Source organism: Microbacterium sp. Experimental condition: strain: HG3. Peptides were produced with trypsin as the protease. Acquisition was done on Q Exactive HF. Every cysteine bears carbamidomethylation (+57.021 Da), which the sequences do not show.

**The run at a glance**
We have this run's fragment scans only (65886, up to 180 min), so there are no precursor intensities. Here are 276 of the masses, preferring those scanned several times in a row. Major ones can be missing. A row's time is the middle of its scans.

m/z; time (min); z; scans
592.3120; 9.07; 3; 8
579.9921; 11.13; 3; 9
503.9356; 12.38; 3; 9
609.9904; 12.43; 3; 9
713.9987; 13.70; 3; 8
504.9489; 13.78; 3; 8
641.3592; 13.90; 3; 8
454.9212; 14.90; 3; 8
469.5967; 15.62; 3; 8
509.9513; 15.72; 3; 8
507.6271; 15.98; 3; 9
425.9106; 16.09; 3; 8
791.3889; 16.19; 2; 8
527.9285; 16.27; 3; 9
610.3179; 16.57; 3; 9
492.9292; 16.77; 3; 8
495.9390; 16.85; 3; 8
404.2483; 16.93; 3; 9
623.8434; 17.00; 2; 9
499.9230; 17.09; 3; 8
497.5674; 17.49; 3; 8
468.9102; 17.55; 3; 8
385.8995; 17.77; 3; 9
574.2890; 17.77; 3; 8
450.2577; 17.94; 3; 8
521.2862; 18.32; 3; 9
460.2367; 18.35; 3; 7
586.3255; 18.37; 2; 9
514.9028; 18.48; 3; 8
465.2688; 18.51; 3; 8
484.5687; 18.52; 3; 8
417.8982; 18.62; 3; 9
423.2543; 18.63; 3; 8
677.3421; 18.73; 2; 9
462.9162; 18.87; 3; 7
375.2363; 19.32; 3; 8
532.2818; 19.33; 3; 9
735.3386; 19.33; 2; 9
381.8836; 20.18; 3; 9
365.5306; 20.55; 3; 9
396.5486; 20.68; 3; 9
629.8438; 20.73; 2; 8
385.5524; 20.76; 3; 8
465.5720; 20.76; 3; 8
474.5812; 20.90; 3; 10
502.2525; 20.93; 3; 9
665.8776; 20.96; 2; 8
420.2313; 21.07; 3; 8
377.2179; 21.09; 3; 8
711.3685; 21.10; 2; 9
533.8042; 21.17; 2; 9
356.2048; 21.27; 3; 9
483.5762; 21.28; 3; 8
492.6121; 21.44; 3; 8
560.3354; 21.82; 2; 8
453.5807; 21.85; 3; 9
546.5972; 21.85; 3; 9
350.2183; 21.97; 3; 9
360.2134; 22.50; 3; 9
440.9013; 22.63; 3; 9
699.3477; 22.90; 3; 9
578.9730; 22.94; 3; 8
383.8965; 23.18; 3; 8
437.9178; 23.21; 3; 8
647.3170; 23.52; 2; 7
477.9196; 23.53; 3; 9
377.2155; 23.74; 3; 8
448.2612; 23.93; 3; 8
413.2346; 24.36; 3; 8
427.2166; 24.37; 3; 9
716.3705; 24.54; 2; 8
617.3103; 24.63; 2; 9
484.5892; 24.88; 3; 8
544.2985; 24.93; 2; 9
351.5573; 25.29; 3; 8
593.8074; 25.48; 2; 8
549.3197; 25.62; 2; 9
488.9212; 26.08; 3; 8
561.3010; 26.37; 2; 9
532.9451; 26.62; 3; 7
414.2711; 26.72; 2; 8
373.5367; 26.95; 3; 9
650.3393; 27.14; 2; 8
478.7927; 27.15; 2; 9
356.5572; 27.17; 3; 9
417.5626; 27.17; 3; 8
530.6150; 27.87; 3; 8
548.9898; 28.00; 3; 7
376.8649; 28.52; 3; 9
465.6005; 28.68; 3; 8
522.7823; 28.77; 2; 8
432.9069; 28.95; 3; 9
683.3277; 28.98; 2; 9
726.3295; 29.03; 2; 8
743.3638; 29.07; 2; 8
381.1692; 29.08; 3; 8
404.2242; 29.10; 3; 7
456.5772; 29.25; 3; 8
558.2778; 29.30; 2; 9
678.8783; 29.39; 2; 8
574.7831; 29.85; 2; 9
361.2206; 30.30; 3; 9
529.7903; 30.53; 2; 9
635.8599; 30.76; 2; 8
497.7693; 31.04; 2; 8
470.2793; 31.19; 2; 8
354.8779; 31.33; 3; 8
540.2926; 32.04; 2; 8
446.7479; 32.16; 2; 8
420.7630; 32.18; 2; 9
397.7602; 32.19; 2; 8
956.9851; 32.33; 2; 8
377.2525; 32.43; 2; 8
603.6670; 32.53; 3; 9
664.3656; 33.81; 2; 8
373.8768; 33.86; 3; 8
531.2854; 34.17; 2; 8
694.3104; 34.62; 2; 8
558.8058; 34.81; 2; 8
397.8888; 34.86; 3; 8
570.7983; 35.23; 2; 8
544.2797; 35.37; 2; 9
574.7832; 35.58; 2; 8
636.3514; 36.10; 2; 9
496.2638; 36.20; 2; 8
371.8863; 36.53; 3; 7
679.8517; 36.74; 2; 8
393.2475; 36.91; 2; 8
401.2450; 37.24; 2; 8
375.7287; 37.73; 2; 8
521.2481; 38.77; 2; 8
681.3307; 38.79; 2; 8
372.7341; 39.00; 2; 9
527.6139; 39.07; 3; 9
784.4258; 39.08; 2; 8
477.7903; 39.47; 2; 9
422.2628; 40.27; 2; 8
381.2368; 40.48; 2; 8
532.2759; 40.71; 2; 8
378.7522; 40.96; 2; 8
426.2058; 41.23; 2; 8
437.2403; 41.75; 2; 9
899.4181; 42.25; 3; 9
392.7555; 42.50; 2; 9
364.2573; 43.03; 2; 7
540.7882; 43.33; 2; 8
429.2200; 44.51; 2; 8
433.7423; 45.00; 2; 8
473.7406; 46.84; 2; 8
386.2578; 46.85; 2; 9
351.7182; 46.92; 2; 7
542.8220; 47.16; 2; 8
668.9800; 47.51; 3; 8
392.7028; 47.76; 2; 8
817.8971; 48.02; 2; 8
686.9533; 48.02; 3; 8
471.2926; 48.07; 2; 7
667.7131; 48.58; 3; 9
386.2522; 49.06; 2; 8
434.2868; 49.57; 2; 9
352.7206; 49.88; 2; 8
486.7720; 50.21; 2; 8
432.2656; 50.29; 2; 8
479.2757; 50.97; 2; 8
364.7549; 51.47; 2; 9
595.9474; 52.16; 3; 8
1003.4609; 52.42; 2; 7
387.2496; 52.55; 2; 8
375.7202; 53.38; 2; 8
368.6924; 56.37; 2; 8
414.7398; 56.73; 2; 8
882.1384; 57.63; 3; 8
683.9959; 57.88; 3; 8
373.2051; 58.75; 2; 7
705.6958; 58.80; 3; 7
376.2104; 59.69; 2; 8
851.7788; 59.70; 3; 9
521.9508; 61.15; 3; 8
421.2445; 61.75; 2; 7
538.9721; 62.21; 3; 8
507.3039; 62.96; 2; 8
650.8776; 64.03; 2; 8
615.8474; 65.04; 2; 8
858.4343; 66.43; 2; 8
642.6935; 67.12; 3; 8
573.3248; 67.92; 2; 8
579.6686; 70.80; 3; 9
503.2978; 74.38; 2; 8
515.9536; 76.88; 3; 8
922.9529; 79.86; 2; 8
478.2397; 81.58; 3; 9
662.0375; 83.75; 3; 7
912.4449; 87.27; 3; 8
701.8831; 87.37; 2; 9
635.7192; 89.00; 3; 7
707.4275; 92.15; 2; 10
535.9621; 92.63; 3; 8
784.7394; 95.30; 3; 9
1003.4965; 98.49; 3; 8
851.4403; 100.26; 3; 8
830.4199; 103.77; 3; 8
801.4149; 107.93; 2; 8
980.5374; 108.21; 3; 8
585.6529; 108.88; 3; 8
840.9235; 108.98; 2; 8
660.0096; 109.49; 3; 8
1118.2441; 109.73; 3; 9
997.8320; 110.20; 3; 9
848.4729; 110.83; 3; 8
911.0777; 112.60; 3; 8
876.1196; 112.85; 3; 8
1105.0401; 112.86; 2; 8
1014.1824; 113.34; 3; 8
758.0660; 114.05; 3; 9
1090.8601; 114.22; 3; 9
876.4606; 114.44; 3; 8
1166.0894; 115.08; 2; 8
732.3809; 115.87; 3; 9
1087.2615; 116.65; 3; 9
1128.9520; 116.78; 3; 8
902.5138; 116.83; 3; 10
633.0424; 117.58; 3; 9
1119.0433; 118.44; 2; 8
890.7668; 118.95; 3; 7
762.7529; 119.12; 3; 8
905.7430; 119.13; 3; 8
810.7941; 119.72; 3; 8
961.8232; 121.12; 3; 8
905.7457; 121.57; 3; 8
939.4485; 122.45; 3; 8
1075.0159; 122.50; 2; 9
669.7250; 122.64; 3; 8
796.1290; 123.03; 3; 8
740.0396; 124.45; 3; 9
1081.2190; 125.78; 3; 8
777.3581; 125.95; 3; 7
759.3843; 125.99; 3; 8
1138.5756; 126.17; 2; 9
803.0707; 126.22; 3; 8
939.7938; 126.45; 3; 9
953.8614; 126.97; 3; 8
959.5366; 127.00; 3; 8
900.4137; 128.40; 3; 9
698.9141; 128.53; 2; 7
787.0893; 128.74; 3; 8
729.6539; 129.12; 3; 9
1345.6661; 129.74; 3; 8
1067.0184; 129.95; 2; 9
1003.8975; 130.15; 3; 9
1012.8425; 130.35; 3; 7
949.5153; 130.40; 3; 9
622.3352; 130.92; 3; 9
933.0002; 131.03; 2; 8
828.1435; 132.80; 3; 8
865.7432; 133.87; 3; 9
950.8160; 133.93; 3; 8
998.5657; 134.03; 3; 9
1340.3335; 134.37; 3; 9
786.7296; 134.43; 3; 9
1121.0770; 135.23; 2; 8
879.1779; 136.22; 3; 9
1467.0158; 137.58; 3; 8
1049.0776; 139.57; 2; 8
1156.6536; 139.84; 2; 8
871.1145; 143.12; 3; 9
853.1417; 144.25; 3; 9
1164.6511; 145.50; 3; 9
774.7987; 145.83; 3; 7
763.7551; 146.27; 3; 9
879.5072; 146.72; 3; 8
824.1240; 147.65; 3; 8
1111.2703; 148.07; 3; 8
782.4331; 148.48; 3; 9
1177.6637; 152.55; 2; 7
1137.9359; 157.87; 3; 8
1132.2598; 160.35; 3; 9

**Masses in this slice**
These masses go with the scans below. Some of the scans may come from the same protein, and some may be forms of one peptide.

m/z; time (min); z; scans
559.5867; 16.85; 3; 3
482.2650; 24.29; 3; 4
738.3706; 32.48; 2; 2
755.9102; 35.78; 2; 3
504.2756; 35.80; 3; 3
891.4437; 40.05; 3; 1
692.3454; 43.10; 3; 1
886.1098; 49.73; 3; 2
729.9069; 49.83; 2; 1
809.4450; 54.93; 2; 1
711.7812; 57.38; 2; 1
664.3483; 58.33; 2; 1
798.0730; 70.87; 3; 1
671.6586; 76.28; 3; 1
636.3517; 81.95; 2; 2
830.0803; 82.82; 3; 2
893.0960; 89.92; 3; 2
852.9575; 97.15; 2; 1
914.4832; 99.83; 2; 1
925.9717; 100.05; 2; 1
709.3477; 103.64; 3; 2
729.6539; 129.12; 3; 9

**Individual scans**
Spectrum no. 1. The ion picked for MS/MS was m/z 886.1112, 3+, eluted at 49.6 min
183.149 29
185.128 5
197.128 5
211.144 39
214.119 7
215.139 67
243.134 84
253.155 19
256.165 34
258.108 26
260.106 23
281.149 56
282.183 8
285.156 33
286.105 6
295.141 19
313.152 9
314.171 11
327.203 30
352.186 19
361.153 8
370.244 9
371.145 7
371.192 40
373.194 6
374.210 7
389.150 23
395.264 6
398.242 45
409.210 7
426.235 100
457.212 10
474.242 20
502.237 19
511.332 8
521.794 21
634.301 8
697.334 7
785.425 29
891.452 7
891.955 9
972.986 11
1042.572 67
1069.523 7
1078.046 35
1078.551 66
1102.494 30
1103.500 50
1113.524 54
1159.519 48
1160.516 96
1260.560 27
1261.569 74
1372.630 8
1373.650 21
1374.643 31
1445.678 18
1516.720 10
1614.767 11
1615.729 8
Fragment ions:
- y8+, 785.425
- y10+ +TR, 1042.572
- y10++, 521.794
- y17++, 891.452
- y18++ +Y, 972.986
- y20++ +PL, 1078.046
- b2+ +LE, 243.134
- b3+ +A, 314.171
- b4+ +G, 371.192
- b5+ +M, 502.237
- b10+, 1069.523
- b15+, 1614.767
- a2+, 215.139
- a5+, 474.242
- internal EAG, 258.108
- internal AGM, 260.106
- internal PSQ-H2O, 295.141
- internal PSQ, 313.152
- internal PLY, 374.210
- internal EAGM, 389.150
- internal PLYGHE, 697.334
- y17++ iso1, 891.955
- y20++ iso1, 1078.551
Best match: LEAGMPLYGHELSTDTRPSQAGLGR
Match confidence: highly likely, 90%
Other contenders: -
Probably mixed in: AAIAALTGPQNEAEQMR (2+, m/z 885.94): b3+ 256.165, b4+ 327.203, b5+ 398.242, y5+ 634.301, y9+ 1102.494, y10+ 1159.519, y11+ 1260.560, y12+ 1373.650

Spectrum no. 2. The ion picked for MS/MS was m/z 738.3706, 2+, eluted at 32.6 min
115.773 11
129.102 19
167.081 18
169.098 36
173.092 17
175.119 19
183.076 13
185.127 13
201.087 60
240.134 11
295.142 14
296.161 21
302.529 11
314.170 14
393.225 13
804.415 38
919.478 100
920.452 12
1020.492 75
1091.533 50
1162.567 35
Fragment ions:
- y1+ +R, 175.119
- y9+, 1020.492
- y10+ +A, 1091.533
- y11+ +A, 1162.567
- b2+ +EA, 201.087
- b3+ +L, 314.170
- b2-H2O+, 183.076
- b3-H2O+, 296.161
- a2+, 173.092
- internal AL, 185.127
Best match: EALAATNTTDLAER
Match confidence: highly likely, 90%
Other contenders: -

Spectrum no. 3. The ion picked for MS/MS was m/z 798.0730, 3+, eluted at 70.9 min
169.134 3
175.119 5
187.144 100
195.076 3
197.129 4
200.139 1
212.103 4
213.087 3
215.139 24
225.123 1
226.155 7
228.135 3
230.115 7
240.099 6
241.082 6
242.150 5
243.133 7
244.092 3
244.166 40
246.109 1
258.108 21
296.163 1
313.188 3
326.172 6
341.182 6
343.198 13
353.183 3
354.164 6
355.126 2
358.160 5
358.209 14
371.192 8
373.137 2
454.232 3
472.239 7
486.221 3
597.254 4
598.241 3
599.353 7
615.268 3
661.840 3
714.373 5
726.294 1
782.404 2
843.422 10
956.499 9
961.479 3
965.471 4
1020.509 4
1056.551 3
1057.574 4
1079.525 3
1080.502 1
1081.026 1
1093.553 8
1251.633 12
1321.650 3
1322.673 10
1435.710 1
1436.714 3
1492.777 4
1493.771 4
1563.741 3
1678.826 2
Fragment ions:
- y2+ +PK, 244.166
- y3+ +N, 358.209
- y5+ +QI, 599.353
- y7+ +ED, 843.422
- y8+ +I, 956.499
- y9+ +H, 1093.553
- y11+ +GT, 1251.633
- y12+ +A, 1322.673
- y12++, 661.840
- y14+ +GL, 1492.777
- y15++ +A, 782.404
- b2+ +TI, 215.139
- b3+ +Q, 343.198
- b4+ +E, 472.239
- b6+ +LE, 714.373
- b14+, 1436.714
- b16+ +IE, 1678.826
- y2-H2O+, 226.155
- y3-NH3+, 341.182
- y20-NH3++, 1081.026
- b2-H2O+, 197.129
- b3-NH3+, 326.172
- b4-H2O+, 454.232
- a2+, 187.144
- internal IN-CO, 200.139
- internal NP, 212.103
- internal EL-H2O, 225.123
- internal IN, 228.135
- internal AGT, 230.115
- internal QE-H2O, 240.099
- internal IQ, 242.150
- internal EL, 243.133
- internal DQ, 244.092
- internal QE, 258.108
- internal AGLA, 313.188
- internal IQE-H2O, 353.183
- internal EDQ-H2O, 355.126
- internal LED, 358.160
- internal IQE, 371.192
- internal EDQ, 373.137
- internal IEDQ, 486.221
- y14+ iso1, 1493.771
Best match: TIQELEDAGLAGTHIEDQINPK
Match confidence: almost certain, 99%
Other contenders: -

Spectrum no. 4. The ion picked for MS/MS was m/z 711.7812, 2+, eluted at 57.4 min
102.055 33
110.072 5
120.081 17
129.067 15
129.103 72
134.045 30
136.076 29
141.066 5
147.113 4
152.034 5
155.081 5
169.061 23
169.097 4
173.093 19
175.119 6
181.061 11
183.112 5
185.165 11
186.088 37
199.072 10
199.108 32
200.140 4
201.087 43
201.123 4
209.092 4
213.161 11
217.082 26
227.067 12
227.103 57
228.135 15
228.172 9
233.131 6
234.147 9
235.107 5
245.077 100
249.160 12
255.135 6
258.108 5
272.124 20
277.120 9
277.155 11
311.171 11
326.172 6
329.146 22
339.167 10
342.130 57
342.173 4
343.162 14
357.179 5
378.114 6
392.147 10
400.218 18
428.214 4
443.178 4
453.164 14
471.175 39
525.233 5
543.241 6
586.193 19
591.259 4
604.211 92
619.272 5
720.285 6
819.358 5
Fragment ions:
- y1+ +D, 134.045
- y3+ +DE, 378.114
- y5+ +PE, 604.211
- b2+ +AE, 201.087
- b3+ +A, 272.124
- b4+ +G, 329.146
- b5+ +V, 428.214
- b6+ +D, 543.241
- b8+ +FE, 819.358
- y2-H2O+, 245.077
- b6-H2O+, 525.233
- a2+, 173.093
- a5+, 400.218
- internal AGV, 228.135
- internal EAG, 258.108
- internal PED, 342.130
- internal AGVD, 343.162
- internal EAGV, 357.179
- internal DFE, 392.147
- internal EPED, 471.175
- Imm-E, 102.055
- Imm-F, 120.081
Best match: AEAGVDFEPEDED
Match confidence: almost certain, 99%
Other contenders: -

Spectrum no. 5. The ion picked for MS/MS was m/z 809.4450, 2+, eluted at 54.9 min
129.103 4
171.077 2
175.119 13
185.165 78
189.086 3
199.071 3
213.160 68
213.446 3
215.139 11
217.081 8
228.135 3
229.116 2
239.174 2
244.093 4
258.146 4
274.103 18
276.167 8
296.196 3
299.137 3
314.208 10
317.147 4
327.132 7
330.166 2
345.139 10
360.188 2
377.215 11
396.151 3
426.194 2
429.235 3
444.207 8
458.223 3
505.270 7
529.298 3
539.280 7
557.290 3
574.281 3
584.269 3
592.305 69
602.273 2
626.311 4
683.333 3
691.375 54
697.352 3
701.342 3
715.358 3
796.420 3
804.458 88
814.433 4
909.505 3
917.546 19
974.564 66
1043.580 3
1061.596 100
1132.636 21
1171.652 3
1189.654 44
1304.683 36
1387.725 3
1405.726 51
Fragment ions:
- y1+ +R, 175.119
- y2+ +T, 276.167
- y3+ +T, 377.215
- y4+ +Q, 505.270
- y5+ +S, 592.305
- y6+ +V, 691.375
- y7+ +L, 804.458
- y8+ +I, 917.546
- y9+ +G, 974.564
- y10+ +S, 1061.596
- y11+ +A, 1132.636
- y12+ +G, 1189.654
- y13+ +D, 1304.683
- y14+ +T, 1405.726
- b2+ +VL, 213.160
- b3+ +T, 314.208
- b4+ +D, 429.235
- b6+ +GA, 557.290
- b8+ +SG, 701.342
- b9+ +I, 814.433
- y3-NH3+, 360.188
- y10-H2O+, 1043.580
- y12-H2O+, 1171.652
- y14-H2O+, 1387.725
- b3-H2O+, 296.196
- b6-H2O+, 539.280
- b7-H2O+, 626.311
- b8-H2O+, 683.333
- b9-H2O+, 796.420
- b10-H2O+, 909.505
- a2+, 185.165
- a6+, 529.298
- internal TD-CO, 189.086
- internal TD-H2O, 199.071
- internal LT, 215.139
- internal TD, 217.081
- internal DGA, 244.093
- internal SGI, 258.146
- internal TDG, 274.103
- internal SQT-H2O, 299.137
- internal SQT, 317.147
- internal LTD, 330.166
- internal TDGA, 345.139
Best match: VLTDGASGILVSQTTR
Match confidence: almost certain, 99%
Other contenders: -

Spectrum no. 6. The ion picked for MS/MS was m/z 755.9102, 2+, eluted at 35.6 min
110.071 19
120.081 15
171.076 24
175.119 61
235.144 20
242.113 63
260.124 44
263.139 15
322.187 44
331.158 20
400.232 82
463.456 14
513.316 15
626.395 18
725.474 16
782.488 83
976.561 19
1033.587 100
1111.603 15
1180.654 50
Fragment ions:
- y1+ +R, 175.119
- y3+ +PQ, 400.232
- y4+ +L, 513.316
- y5+ +I, 626.395
- y6+ +V, 725.474
- y7+ +G, 782.488
- y9+ +GH, 976.561
- y10+ +G, 1033.587
- y11+ +F, 1180.654
- b3+ +STA, 260.124
- b4+ +A, 331.158
- b12+, 1111.603
- b2-H2O+, 171.076
- b3-H2O+, 242.113
- Imm-H, 110.071
- Imm-F, 120.081
Best match: STAAFGGHGVILPQR
Match confidence: almost certain, 99%
Other contenders: -

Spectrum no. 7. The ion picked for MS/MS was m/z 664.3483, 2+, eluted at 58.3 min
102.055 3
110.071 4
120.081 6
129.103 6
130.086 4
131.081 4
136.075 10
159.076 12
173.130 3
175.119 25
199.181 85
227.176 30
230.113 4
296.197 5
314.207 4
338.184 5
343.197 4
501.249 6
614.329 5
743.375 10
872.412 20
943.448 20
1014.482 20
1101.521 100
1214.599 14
Fragment ions:
- y1+ +R, 175.119
- y2+ +Y, 338.184
- y3+ +Y, 501.249
- y4+ +L, 614.329
- y5+ +E, 743.375
- y6+ +E, 872.412
- y7+ +A, 943.448
- y8+ +A, 1014.482
- y9+ +S, 1101.521
- y10+ +L, 1214.599
- b2+ +IL, 227.176
- b3+ +S, 314.207
- b3-H2O+, 296.197
- a2+, 199.181
- internal SA-CO, 131.081
- internal SA, 159.076
- internal SAA, 230.113
- internal LSAA, 343.197
- Imm-E, 102.055
- Imm-Y, 136.075
Best match: ILSAAEELYYR
Match confidence: almost certain, 99%
Other contenders: -

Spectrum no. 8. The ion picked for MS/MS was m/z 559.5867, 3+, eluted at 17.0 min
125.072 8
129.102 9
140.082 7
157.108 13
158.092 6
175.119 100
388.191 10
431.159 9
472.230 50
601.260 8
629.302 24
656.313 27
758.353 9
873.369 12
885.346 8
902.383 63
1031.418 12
Fragment ions:
- y1+ +R, 175.119
- y6++, 388.191
- b3+ +RWE, 472.230
- b5+ +PS, 656.313
- b7+ +MD, 902.383
- b8+ +E, 1031.418
- y1-H2O+, 157.108
- y1-NH3+, 158.092
- y5-NH3+, 629.302
- y7-NH3+, 873.369
- b7-NH3+, 885.346
- internal PSMD, 431.159
Best match: RWEPSMDEAERDR
Match confidence: highly likely, 90%
Other contenders: -

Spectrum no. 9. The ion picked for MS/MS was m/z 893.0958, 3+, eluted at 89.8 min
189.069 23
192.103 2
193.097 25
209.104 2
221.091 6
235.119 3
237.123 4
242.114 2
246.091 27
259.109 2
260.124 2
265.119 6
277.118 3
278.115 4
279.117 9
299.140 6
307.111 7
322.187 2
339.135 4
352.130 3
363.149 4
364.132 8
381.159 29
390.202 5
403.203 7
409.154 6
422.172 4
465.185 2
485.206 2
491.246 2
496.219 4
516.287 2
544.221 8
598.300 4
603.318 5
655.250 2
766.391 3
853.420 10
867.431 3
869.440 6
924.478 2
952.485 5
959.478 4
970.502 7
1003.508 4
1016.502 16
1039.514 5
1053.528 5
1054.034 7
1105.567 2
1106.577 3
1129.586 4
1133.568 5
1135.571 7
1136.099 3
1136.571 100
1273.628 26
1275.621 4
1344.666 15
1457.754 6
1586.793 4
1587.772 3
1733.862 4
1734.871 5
Fragment ions:
- y5+, 403.203
- y6+ +L, 516.287
- y7+ +S, 603.318
- y8+ +Y, 766.391
- y9+ +S, 853.420
- y10+ +V, 952.485
- y11+ +S, 1039.514
- y12+ +P, 1136.571
- y13+ +H, 1273.628
- y14+ +A, 1344.666
- y15+ +L, 1457.754
- y16+ +E, 1586.793
- y17+ +F, 1733.862
- y17++, 867.431
- y21++, 1053.528
- b2+ +GM, 189.069
- b3+ +G, 246.091
- b4+ +Y, 409.154
- b6-H2O+, 655.250
- a4+, 381.159
- internal GY-CO, 193.097
- internal AH, 209.104
- internal GY, 221.091
- internal HP, 235.119
- internal YT-CO, 237.123
- internal TGT-H2O, 242.114
- internal FE-H2O, 259.109
- internal TGT, 260.124
- internal YT, 265.119
- internal FE, 277.118
- internal LAH, 322.187
- internal MGY, 352.130
- internal IFE, 390.202
- internal GYYT, 485.206
- y21++ iso1, 1054.034
- y17+ iso1, 1734.871
Best match: GMGYYTGTIFELAHPSVSYSLGGGGR
Match confidence: almost certain, 99%
Other contenders: -

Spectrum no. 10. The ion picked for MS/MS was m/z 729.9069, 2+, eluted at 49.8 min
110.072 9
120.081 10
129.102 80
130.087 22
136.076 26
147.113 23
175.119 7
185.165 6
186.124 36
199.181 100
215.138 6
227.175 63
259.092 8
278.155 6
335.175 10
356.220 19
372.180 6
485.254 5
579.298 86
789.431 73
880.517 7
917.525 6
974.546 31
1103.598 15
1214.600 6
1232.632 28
Fragment ions:
- y1+ +K, 147.113
- y2+ +M, 278.155
- y3+ +G, 335.175
- y5+ +PF, 579.298
- y7+ +PI, 789.431
- y8+ +K, 917.525
- y9+ +G, 974.546
- y10+ +E, 1103.598
- y11+ +E, 1232.632
- b2+ +LL, 227.175
- b3+ +E, 356.220
- b4+ +E, 485.254
- b8+, 880.517
- y1-H2O+, 129.102
- y1-NH3+, 130.087
- a2+, 199.181
- internal GK, 186.124
- internal EE, 259.092
- Imm-F, 120.081
Best match: LLEEGKPIPFGMK
Match confidence: almost certain, 99%
Other contenders: -

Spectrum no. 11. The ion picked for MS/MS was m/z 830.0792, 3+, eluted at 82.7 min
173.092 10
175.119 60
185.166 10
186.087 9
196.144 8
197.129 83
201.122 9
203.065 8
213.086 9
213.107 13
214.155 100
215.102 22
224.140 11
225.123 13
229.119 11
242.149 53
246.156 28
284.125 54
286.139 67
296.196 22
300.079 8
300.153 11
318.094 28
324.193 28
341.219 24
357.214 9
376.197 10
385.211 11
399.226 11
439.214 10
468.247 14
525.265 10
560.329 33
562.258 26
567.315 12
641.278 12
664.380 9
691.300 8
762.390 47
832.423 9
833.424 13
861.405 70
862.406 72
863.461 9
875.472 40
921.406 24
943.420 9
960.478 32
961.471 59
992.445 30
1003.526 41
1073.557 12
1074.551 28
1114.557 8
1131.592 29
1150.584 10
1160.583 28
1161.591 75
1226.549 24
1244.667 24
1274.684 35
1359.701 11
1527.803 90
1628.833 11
Fragment ions:
- y1+ +R, 175.119
- y4+ +AWK, 560.329
- y6+ +SD, 762.390
- y7+ +I, 875.472
- y8+ +Q, 1003.526
- y9+ +Q, 1131.592
- y10+ +L, 1244.667
- y11+ +D, 1359.701
- y13+ +PA, 1527.803
- y14+ +T, 1628.833
- b2+ +QL, 242.149
- b3+ +V, 341.219
- y9-NH3+, 1114.557
- b2-H2O+, 224.140
- b2-NH3+, 225.123
- b3-NH3+, 324.193
- b4-NH3+, 439.214
- b5-H2O+, 525.265
- b6-NH3+, 641.278
- b9-H2O+, 943.420
- b12-H2O+, 1226.549
- a2+, 214.155
- internal AT, 173.092
- internal IS, 201.122
- internal DS, 203.065
- internal VD, 215.102
- internal DL, 229.119
- internal PAD, 284.125
- internal ADL, 300.153
- internal DSD, 318.094
Best match: QLVDSDMATPADLQQISDAWKR
Match confidence: almost certain, 99%
Other contenders: -
Probably mixed in: VGEVLSLVGLEGEGGSR (2+, m/z 829.44): b3+ 286.139, y4+ 376.197, b4+ 385.211, y6+ 562.258, y7+ 691.300, y9+ 861.405, y10+ 960.478, y11+ 1073.557, y12+ 1160.583

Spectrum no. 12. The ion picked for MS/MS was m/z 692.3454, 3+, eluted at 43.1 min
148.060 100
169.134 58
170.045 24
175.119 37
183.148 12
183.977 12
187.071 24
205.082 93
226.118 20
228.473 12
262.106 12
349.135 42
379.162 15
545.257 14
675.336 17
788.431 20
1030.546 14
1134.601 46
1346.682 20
Fragment ions:
- y1+ +E, 148.060
- y2+ +G, 205.082
- y3+ +G, 262.106
- y4+ +S, 349.135
- y6+ +PV, 545.257
- b9+, 1134.601
- b11+ +PD, 1346.682
- y2-H2O+, 187.071
- a2+, 183.148
- internal PQ, 226.118
Best match: LPQYRPHEIPDPSPVSGGE
Match confidence: highly likely, 90%
Other contenders: -

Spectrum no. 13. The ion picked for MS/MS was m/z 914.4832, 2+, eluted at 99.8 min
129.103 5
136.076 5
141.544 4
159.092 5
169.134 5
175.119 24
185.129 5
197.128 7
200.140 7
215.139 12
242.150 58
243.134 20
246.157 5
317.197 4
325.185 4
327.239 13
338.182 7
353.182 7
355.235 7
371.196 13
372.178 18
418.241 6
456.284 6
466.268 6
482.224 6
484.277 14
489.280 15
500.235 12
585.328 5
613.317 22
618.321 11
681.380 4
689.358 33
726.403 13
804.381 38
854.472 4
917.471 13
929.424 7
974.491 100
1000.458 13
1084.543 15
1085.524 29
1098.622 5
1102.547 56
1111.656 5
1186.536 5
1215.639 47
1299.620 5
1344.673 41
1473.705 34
Fragment ions:
- y1+ +R, 175.119
- y2+ +A, 246.157
- y3+ +A, 317.197
- y4+ +T, 418.241
- y5+ +A, 489.280
- y6+ +E, 618.321
- y7+ +A, 689.358
- y8+ +D, 804.381
- y9+ +L, 917.471
- y10+ +G, 974.491
- y11+ +Q, 1102.547
- y12+ +L, 1215.639
- y13+ +E, 1344.673
- y14+ +E, 1473.705
- b3+ +AGI, 242.150
- b4+ +L, 355.235
- b5+ +E, 484.277
- b6+ +E, 613.317
- b7+ +L, 726.403
- b8+ +Q, 854.472
- y11-H2O+, 1084.543
- y11-NH3+, 1085.524
- b5-H2O+, 466.268
- a4+, 327.239
- a5+, 456.284
- a6+, 585.328
- internal LE-CO, 215.139
- internal LE, 243.134
- internal ELQ-H2O, 353.182
- internal ELQ, 371.196
- internal LEE, 372.178
- internal EELQ, 500.235
Best match: AGILEELQGLDAEATAAR
Match confidence: highly likely, 90%
Other contenders: -

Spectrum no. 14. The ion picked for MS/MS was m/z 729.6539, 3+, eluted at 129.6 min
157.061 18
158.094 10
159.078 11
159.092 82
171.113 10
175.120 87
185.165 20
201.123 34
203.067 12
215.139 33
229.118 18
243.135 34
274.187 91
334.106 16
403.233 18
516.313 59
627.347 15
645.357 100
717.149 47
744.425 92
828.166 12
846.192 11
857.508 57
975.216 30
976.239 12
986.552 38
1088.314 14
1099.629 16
Fragment ions: -
Best match: no confident match

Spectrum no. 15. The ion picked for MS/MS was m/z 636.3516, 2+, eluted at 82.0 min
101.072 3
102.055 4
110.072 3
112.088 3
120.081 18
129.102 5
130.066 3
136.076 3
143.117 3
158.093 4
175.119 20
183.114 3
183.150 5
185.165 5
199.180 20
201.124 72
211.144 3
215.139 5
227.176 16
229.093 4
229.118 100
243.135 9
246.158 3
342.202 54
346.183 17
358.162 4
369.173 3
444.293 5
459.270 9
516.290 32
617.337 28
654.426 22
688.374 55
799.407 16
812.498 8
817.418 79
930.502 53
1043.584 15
Fragment ions:
- y1+ +R, 175.119
- y4+ +GGG, 346.183
- y5+ +L, 459.270
- y6+ +G, 516.290
- y7+ +T, 617.337
- y8+ +A, 688.374
- y9+ +E, 817.418
- y10+ +L, 930.502
- y11+ +L, 1043.584
- b2+ +DL, 229.118
- b3+ +L, 342.202
- y1-NH3+, 158.093
- y9-H2O+, 799.407
- a2+, 201.124
- internal LL-CO, 199.180
- internal LE-CO, 215.139
- internal LL, 227.176
- internal LE, 243.135
- Imm-E, 102.055
- Imm-R-NH3, 112.088
Best match: DLLLEATGLGGGR
Match confidence: almost certain, 99%
Other contenders: -

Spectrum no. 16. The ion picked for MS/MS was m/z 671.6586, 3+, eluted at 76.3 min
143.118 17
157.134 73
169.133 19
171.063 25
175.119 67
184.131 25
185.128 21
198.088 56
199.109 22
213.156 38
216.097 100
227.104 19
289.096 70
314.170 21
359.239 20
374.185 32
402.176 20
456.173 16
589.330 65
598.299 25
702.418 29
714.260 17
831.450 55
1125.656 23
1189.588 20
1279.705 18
Fragment ions:
- y1+ +R, 175.119
- y3+ +AL, 359.239
- y5+ +TE, 589.330
- y6+ +I, 702.418
- y7+ +E, 831.450
- b3+ +ACG, 289.096
- b4+ +L, 402.176
- b6+ +PV, 598.299
- a4+, 374.185
- internal AL-CO, 157.134
- internal AL, 185.128
- internal PE-CO, 199.109
- internal PE, 227.104
- internal EAL, 314.170
- internal PEND, 456.173
- internal PENDEE, 714.260
Best match: ACGLPVPENDEEITEALR
Match confidence: almost certain, 99%
Other contenders: -

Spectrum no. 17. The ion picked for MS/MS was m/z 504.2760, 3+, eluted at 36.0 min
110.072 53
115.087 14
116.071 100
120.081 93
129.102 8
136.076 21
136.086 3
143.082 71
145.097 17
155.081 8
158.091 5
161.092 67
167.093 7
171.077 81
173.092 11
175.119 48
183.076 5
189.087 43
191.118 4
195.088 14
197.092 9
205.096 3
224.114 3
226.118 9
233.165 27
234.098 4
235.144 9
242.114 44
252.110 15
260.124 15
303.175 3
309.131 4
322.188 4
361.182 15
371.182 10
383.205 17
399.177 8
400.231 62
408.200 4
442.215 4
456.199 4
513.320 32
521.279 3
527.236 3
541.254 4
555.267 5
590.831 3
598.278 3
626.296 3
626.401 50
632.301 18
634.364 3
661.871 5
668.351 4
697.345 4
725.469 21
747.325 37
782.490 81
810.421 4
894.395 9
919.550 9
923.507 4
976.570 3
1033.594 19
The same neutral mass as scan 6, at another charge and at about the same time. Recurring here: that scan's y1+, y3+, y4+, y5+, y6+, y7+, y9+ and y10+.
Fragment ions:
- y1+ +R, 175.119
- y2+ +Q, 303.175
- y3+ +P, 400.231
- y4+ +L, 513.320
- y5+ +I, 626.401
- y6+ +V, 725.469
- y7+ +G, 782.490
- y8+ +H, 919.550
- y9+ +G, 976.570
- y10+ +G, 1033.594
- y11++ +F, 590.831
- y13++ +AA, 661.871
- b2+ +ST, 189.087
- b3+ +A, 260.124
- y1-NH3+, 158.091
- y3-NH3+, 383.205
- b2-H2O+, 171.077
- b3-H2O+, 242.114
- a2+, 161.092
- internal AA-CO, 115.087
- internal AA, 143.082
- internal TA-CO, 145.097
- internal TA-H2O, 155.081
- internal GH-CO, 167.093
- internal TA, 173.092
- internal GH, 195.088
- internal FG, 205.096
- internal PQ, 226.118
- internal GGH, 252.110
- internal GGHG, 309.131
- internal FGGH, 399.177
- Imm-H, 110.072
- Imm-F, 120.081
Best match: STAAFGGHGVILPQR
Match confidence: almost certain, 99%
Other contenders: -

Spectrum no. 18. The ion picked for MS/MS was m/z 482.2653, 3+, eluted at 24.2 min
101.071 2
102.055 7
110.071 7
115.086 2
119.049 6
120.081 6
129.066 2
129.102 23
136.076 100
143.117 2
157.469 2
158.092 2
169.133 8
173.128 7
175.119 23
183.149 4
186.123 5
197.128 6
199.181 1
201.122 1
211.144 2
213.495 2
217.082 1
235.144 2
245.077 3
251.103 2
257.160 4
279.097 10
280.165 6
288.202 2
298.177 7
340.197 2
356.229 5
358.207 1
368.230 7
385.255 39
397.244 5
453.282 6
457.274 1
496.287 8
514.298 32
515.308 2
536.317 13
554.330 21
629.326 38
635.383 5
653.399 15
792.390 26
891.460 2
Fragment ions:
- y1+ +R, 175.119
- y2+ +L, 288.202
- y3+ +P, 385.255
- y4+ +E, 514.298
- y5+ +D, 629.326
- y6+ +Y, 792.390
- y7+ +V, 891.460
- b2+ +AG, 129.066
- b3+ +K, 257.160
- b5+ +PV, 453.282
- b6+ +T, 554.330
- b7+ +V, 653.399
- y1-NH3+, 158.092
- y3-NH3+, 368.230
- y4-H2O+, 496.287
- b3-H2O++, 120.081
- b6-H2O+, 536.317
- b7-H2O+, 635.383
- a2+, 101.071
- internal PV-CO, 169.133
- internal VT-CO, 173.128
- internal PL-CO, 183.149
- internal GK, 186.123
- internal PV, 197.128
- internal VT, 201.122
- internal PL, 211.144
- internal DE-CO, 217.082
- internal DE, 245.077
- internal YD-CO, 251.103
- internal YD, 279.097
- internal PVT-H2O, 280.165
- internal PVT, 298.177
- internal PVTV, 397.244
- Imm-E, 102.055
- Imm-Y, 136.076
Best match: AGKPVTVYDEPLR
Match confidence: almost certain, 99%
Other contenders: -

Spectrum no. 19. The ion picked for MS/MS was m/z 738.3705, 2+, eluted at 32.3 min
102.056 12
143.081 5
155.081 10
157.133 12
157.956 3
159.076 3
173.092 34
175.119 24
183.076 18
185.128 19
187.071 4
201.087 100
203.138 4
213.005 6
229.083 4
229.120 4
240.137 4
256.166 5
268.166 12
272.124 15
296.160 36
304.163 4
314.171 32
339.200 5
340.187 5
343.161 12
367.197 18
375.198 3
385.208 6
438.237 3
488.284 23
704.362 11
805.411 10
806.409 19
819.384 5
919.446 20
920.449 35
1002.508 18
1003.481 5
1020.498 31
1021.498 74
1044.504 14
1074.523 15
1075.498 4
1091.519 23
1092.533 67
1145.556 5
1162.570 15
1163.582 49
The same precursor as scan 2 and at about the same time. The peaks in common include that scan's b2+, b3+, y1+, y9+ and y11+.
Fragment ions:
- y1+ +R, 175.119
- y2+ +E, 304.163
- y3+ +A, 375.198
- y4+ +L, 488.284
- y6+ +TD, 704.362
- y7+ +T, 805.411
- y8+ +N, 919.446
- y9+ +T, 1020.498
- y11+ +AA, 1162.570
- b2+ +EA, 201.087
- b3+ +L, 314.171
- b4+ +A, 385.208
- y9-NH3+, 1003.481
- y11-NH3+, 1145.556
- b2-H2O+, 183.076
- b3-H2O+, 296.160
- b4-H2O+, 367.197
- b5-H2O+, 438.237
- a1+, 102.056
- a2+, 173.092
- internal AA, 143.081
- internal AL-CO, 157.133
- internal AL, 185.128
- internal DL, 229.120
- internal ALA, 256.166
Best match: EALAATNTTDLAER
Match confidence: almost certain, 99%
Other contenders: -

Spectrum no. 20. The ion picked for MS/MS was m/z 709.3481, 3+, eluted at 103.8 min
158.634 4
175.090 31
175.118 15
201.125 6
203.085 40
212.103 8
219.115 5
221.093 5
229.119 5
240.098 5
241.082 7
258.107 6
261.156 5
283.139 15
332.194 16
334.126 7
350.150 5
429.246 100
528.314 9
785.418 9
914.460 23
Fragment ions:
- y3+ +NAK, 332.194
- y4+ +P, 429.246
- y5+ +V, 528.314
- y7+ +EQ, 785.418
- y8+ +E, 914.460
- b2+ +AM, 203.085
- b3+ +M, 334.126
- y2-NH3+, 201.125
- a2+, 175.090
- internal PN, 212.103
- internal AF, 219.115
- internal VE, 229.119
- internal EQ-H2O, 240.098
- internal EQ, 258.107
- internal PNA, 283.139
Best match: AMMAFLVDAYVEEQVPNAK
Match confidence: highly likely, 90%
Other contenders: -

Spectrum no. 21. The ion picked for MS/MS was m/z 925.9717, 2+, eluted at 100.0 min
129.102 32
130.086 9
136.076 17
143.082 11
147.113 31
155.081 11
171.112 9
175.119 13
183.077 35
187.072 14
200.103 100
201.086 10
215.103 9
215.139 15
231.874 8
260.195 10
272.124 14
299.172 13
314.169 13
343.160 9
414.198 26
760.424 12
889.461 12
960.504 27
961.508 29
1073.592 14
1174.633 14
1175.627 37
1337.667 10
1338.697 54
Fragment ions:
- y1+ +K, 147.113
- y2+ +L, 260.195
- y11+, 1175.627
- y12+ +Y, 1338.697
- b2+ +AQ, 200.103
- b3+ +V, 299.172
- b4+ +D, 414.198
- b9+, 961.508
- y1-H2O+, 129.102
- y1-NH3+, 130.086
- b2-NH3+, 183.077
- internal GL, 171.112
- internal EG, 187.072
- internal AE, 201.086
- internal VD, 215.103
- internal TL, 215.139
- internal VDV, 314.169
- internal QVD, 343.160
- Imm-Y, 136.076
Best match: AQVDVYTLAEDVTEGLK
Match confidence: almost certain, 99%
Other contenders: -

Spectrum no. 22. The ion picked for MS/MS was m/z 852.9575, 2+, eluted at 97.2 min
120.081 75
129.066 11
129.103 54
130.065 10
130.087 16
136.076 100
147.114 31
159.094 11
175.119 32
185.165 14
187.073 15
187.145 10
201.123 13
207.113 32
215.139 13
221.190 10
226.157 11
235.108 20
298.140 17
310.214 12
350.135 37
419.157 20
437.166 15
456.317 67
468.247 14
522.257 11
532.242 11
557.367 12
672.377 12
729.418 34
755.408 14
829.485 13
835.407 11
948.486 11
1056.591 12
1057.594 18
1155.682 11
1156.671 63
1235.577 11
Fragment ions:
- y1+ +K, 147.114
- y4+ +PLV, 456.317
- y5+ +T, 557.367
- y7+ +GD, 729.418
- y10+ +DLV, 1056.591
- b2+ +YA, 235.108
- b3+ +D, 350.135
- b4+ +S, 437.166
- y1-H2O+, 129.103
- y1-NH3+, 130.087
- b4-H2O+, 419.157
- b5-H2O+, 532.242
- a2+, 207.113
- internal AD, 187.073
- internal SI, 201.123
- internal PLV, 310.214
- Imm-Y, 136.076
Best match: YADSIVDLVGDTPLVK
Match confidence: almost certain, 99%
Other contenders: -

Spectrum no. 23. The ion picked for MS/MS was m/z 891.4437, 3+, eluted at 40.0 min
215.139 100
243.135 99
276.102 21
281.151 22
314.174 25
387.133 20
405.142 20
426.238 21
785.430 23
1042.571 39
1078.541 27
Against scan 1, the neutral mass is about 16.00 Da heavier. Recurring here: that scan's b2+, b3+, y8+ and y10+.
Fragment ions:
- y8+, 785.430
- y10+ +TR, 1042.571
- b2+ +LE, 243.135
- b3+ +A, 314.174
- a2+, 215.139
- internal AGM[+15.9949], 276.102
- internal EAGM[+15.9949], 405.142
Best match: LEAGM[+15.9949]PLYGHELSTDTRPSQAGLGR
Match confidence: about even, 60%
Other contenders: -

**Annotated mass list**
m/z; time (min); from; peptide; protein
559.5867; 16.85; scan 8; RWEPSMDEAERDR; -
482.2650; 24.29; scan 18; AGKPVTVYDEPLR; -
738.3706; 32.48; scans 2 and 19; EALAATNTTDLAER; -
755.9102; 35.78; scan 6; STAAFGGHGVILPQR; -
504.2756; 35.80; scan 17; STAAFGGHGVILPQR; -
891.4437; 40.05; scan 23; LEAGM[+15.9949]PLYGHELSTDTRPSQAGLGR (uncertain); -
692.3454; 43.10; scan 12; LPQYRPHEIPDPSPVSGGE; -
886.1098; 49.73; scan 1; LEAGMPLYGHELSTDTRPSQAGLGR; -
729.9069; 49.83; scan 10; LLEEGKPIPFGMK; -
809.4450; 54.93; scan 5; VLTDGASGILVSQTTR; -
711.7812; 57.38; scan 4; AEAGVDFEPEDED; -
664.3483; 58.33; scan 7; ILSAAEELYYR; -
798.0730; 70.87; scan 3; TIQELEDAGLAGTHIEDQINPK; -
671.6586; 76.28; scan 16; ACGLPVPENDEEITEALR; -
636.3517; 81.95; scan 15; DLLLEATGLGGGR; -
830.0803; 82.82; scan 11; QLVDSDMATPADLQQISDAWKR; -
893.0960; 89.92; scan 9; GMGYYTGTIFELAHPSVSYSLGGGGR; -
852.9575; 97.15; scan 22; YADSIVDLVGDTPLVK; Cystathionine beta-synthase (A0AAJ5V9X9)
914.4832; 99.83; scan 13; AGILEELQGLDAEATAAR; -
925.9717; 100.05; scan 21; AQVDVYTLAEDVTEGLK; -
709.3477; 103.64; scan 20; AMMAFLVDAYVEEQVPNAK; -
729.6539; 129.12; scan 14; unknown; -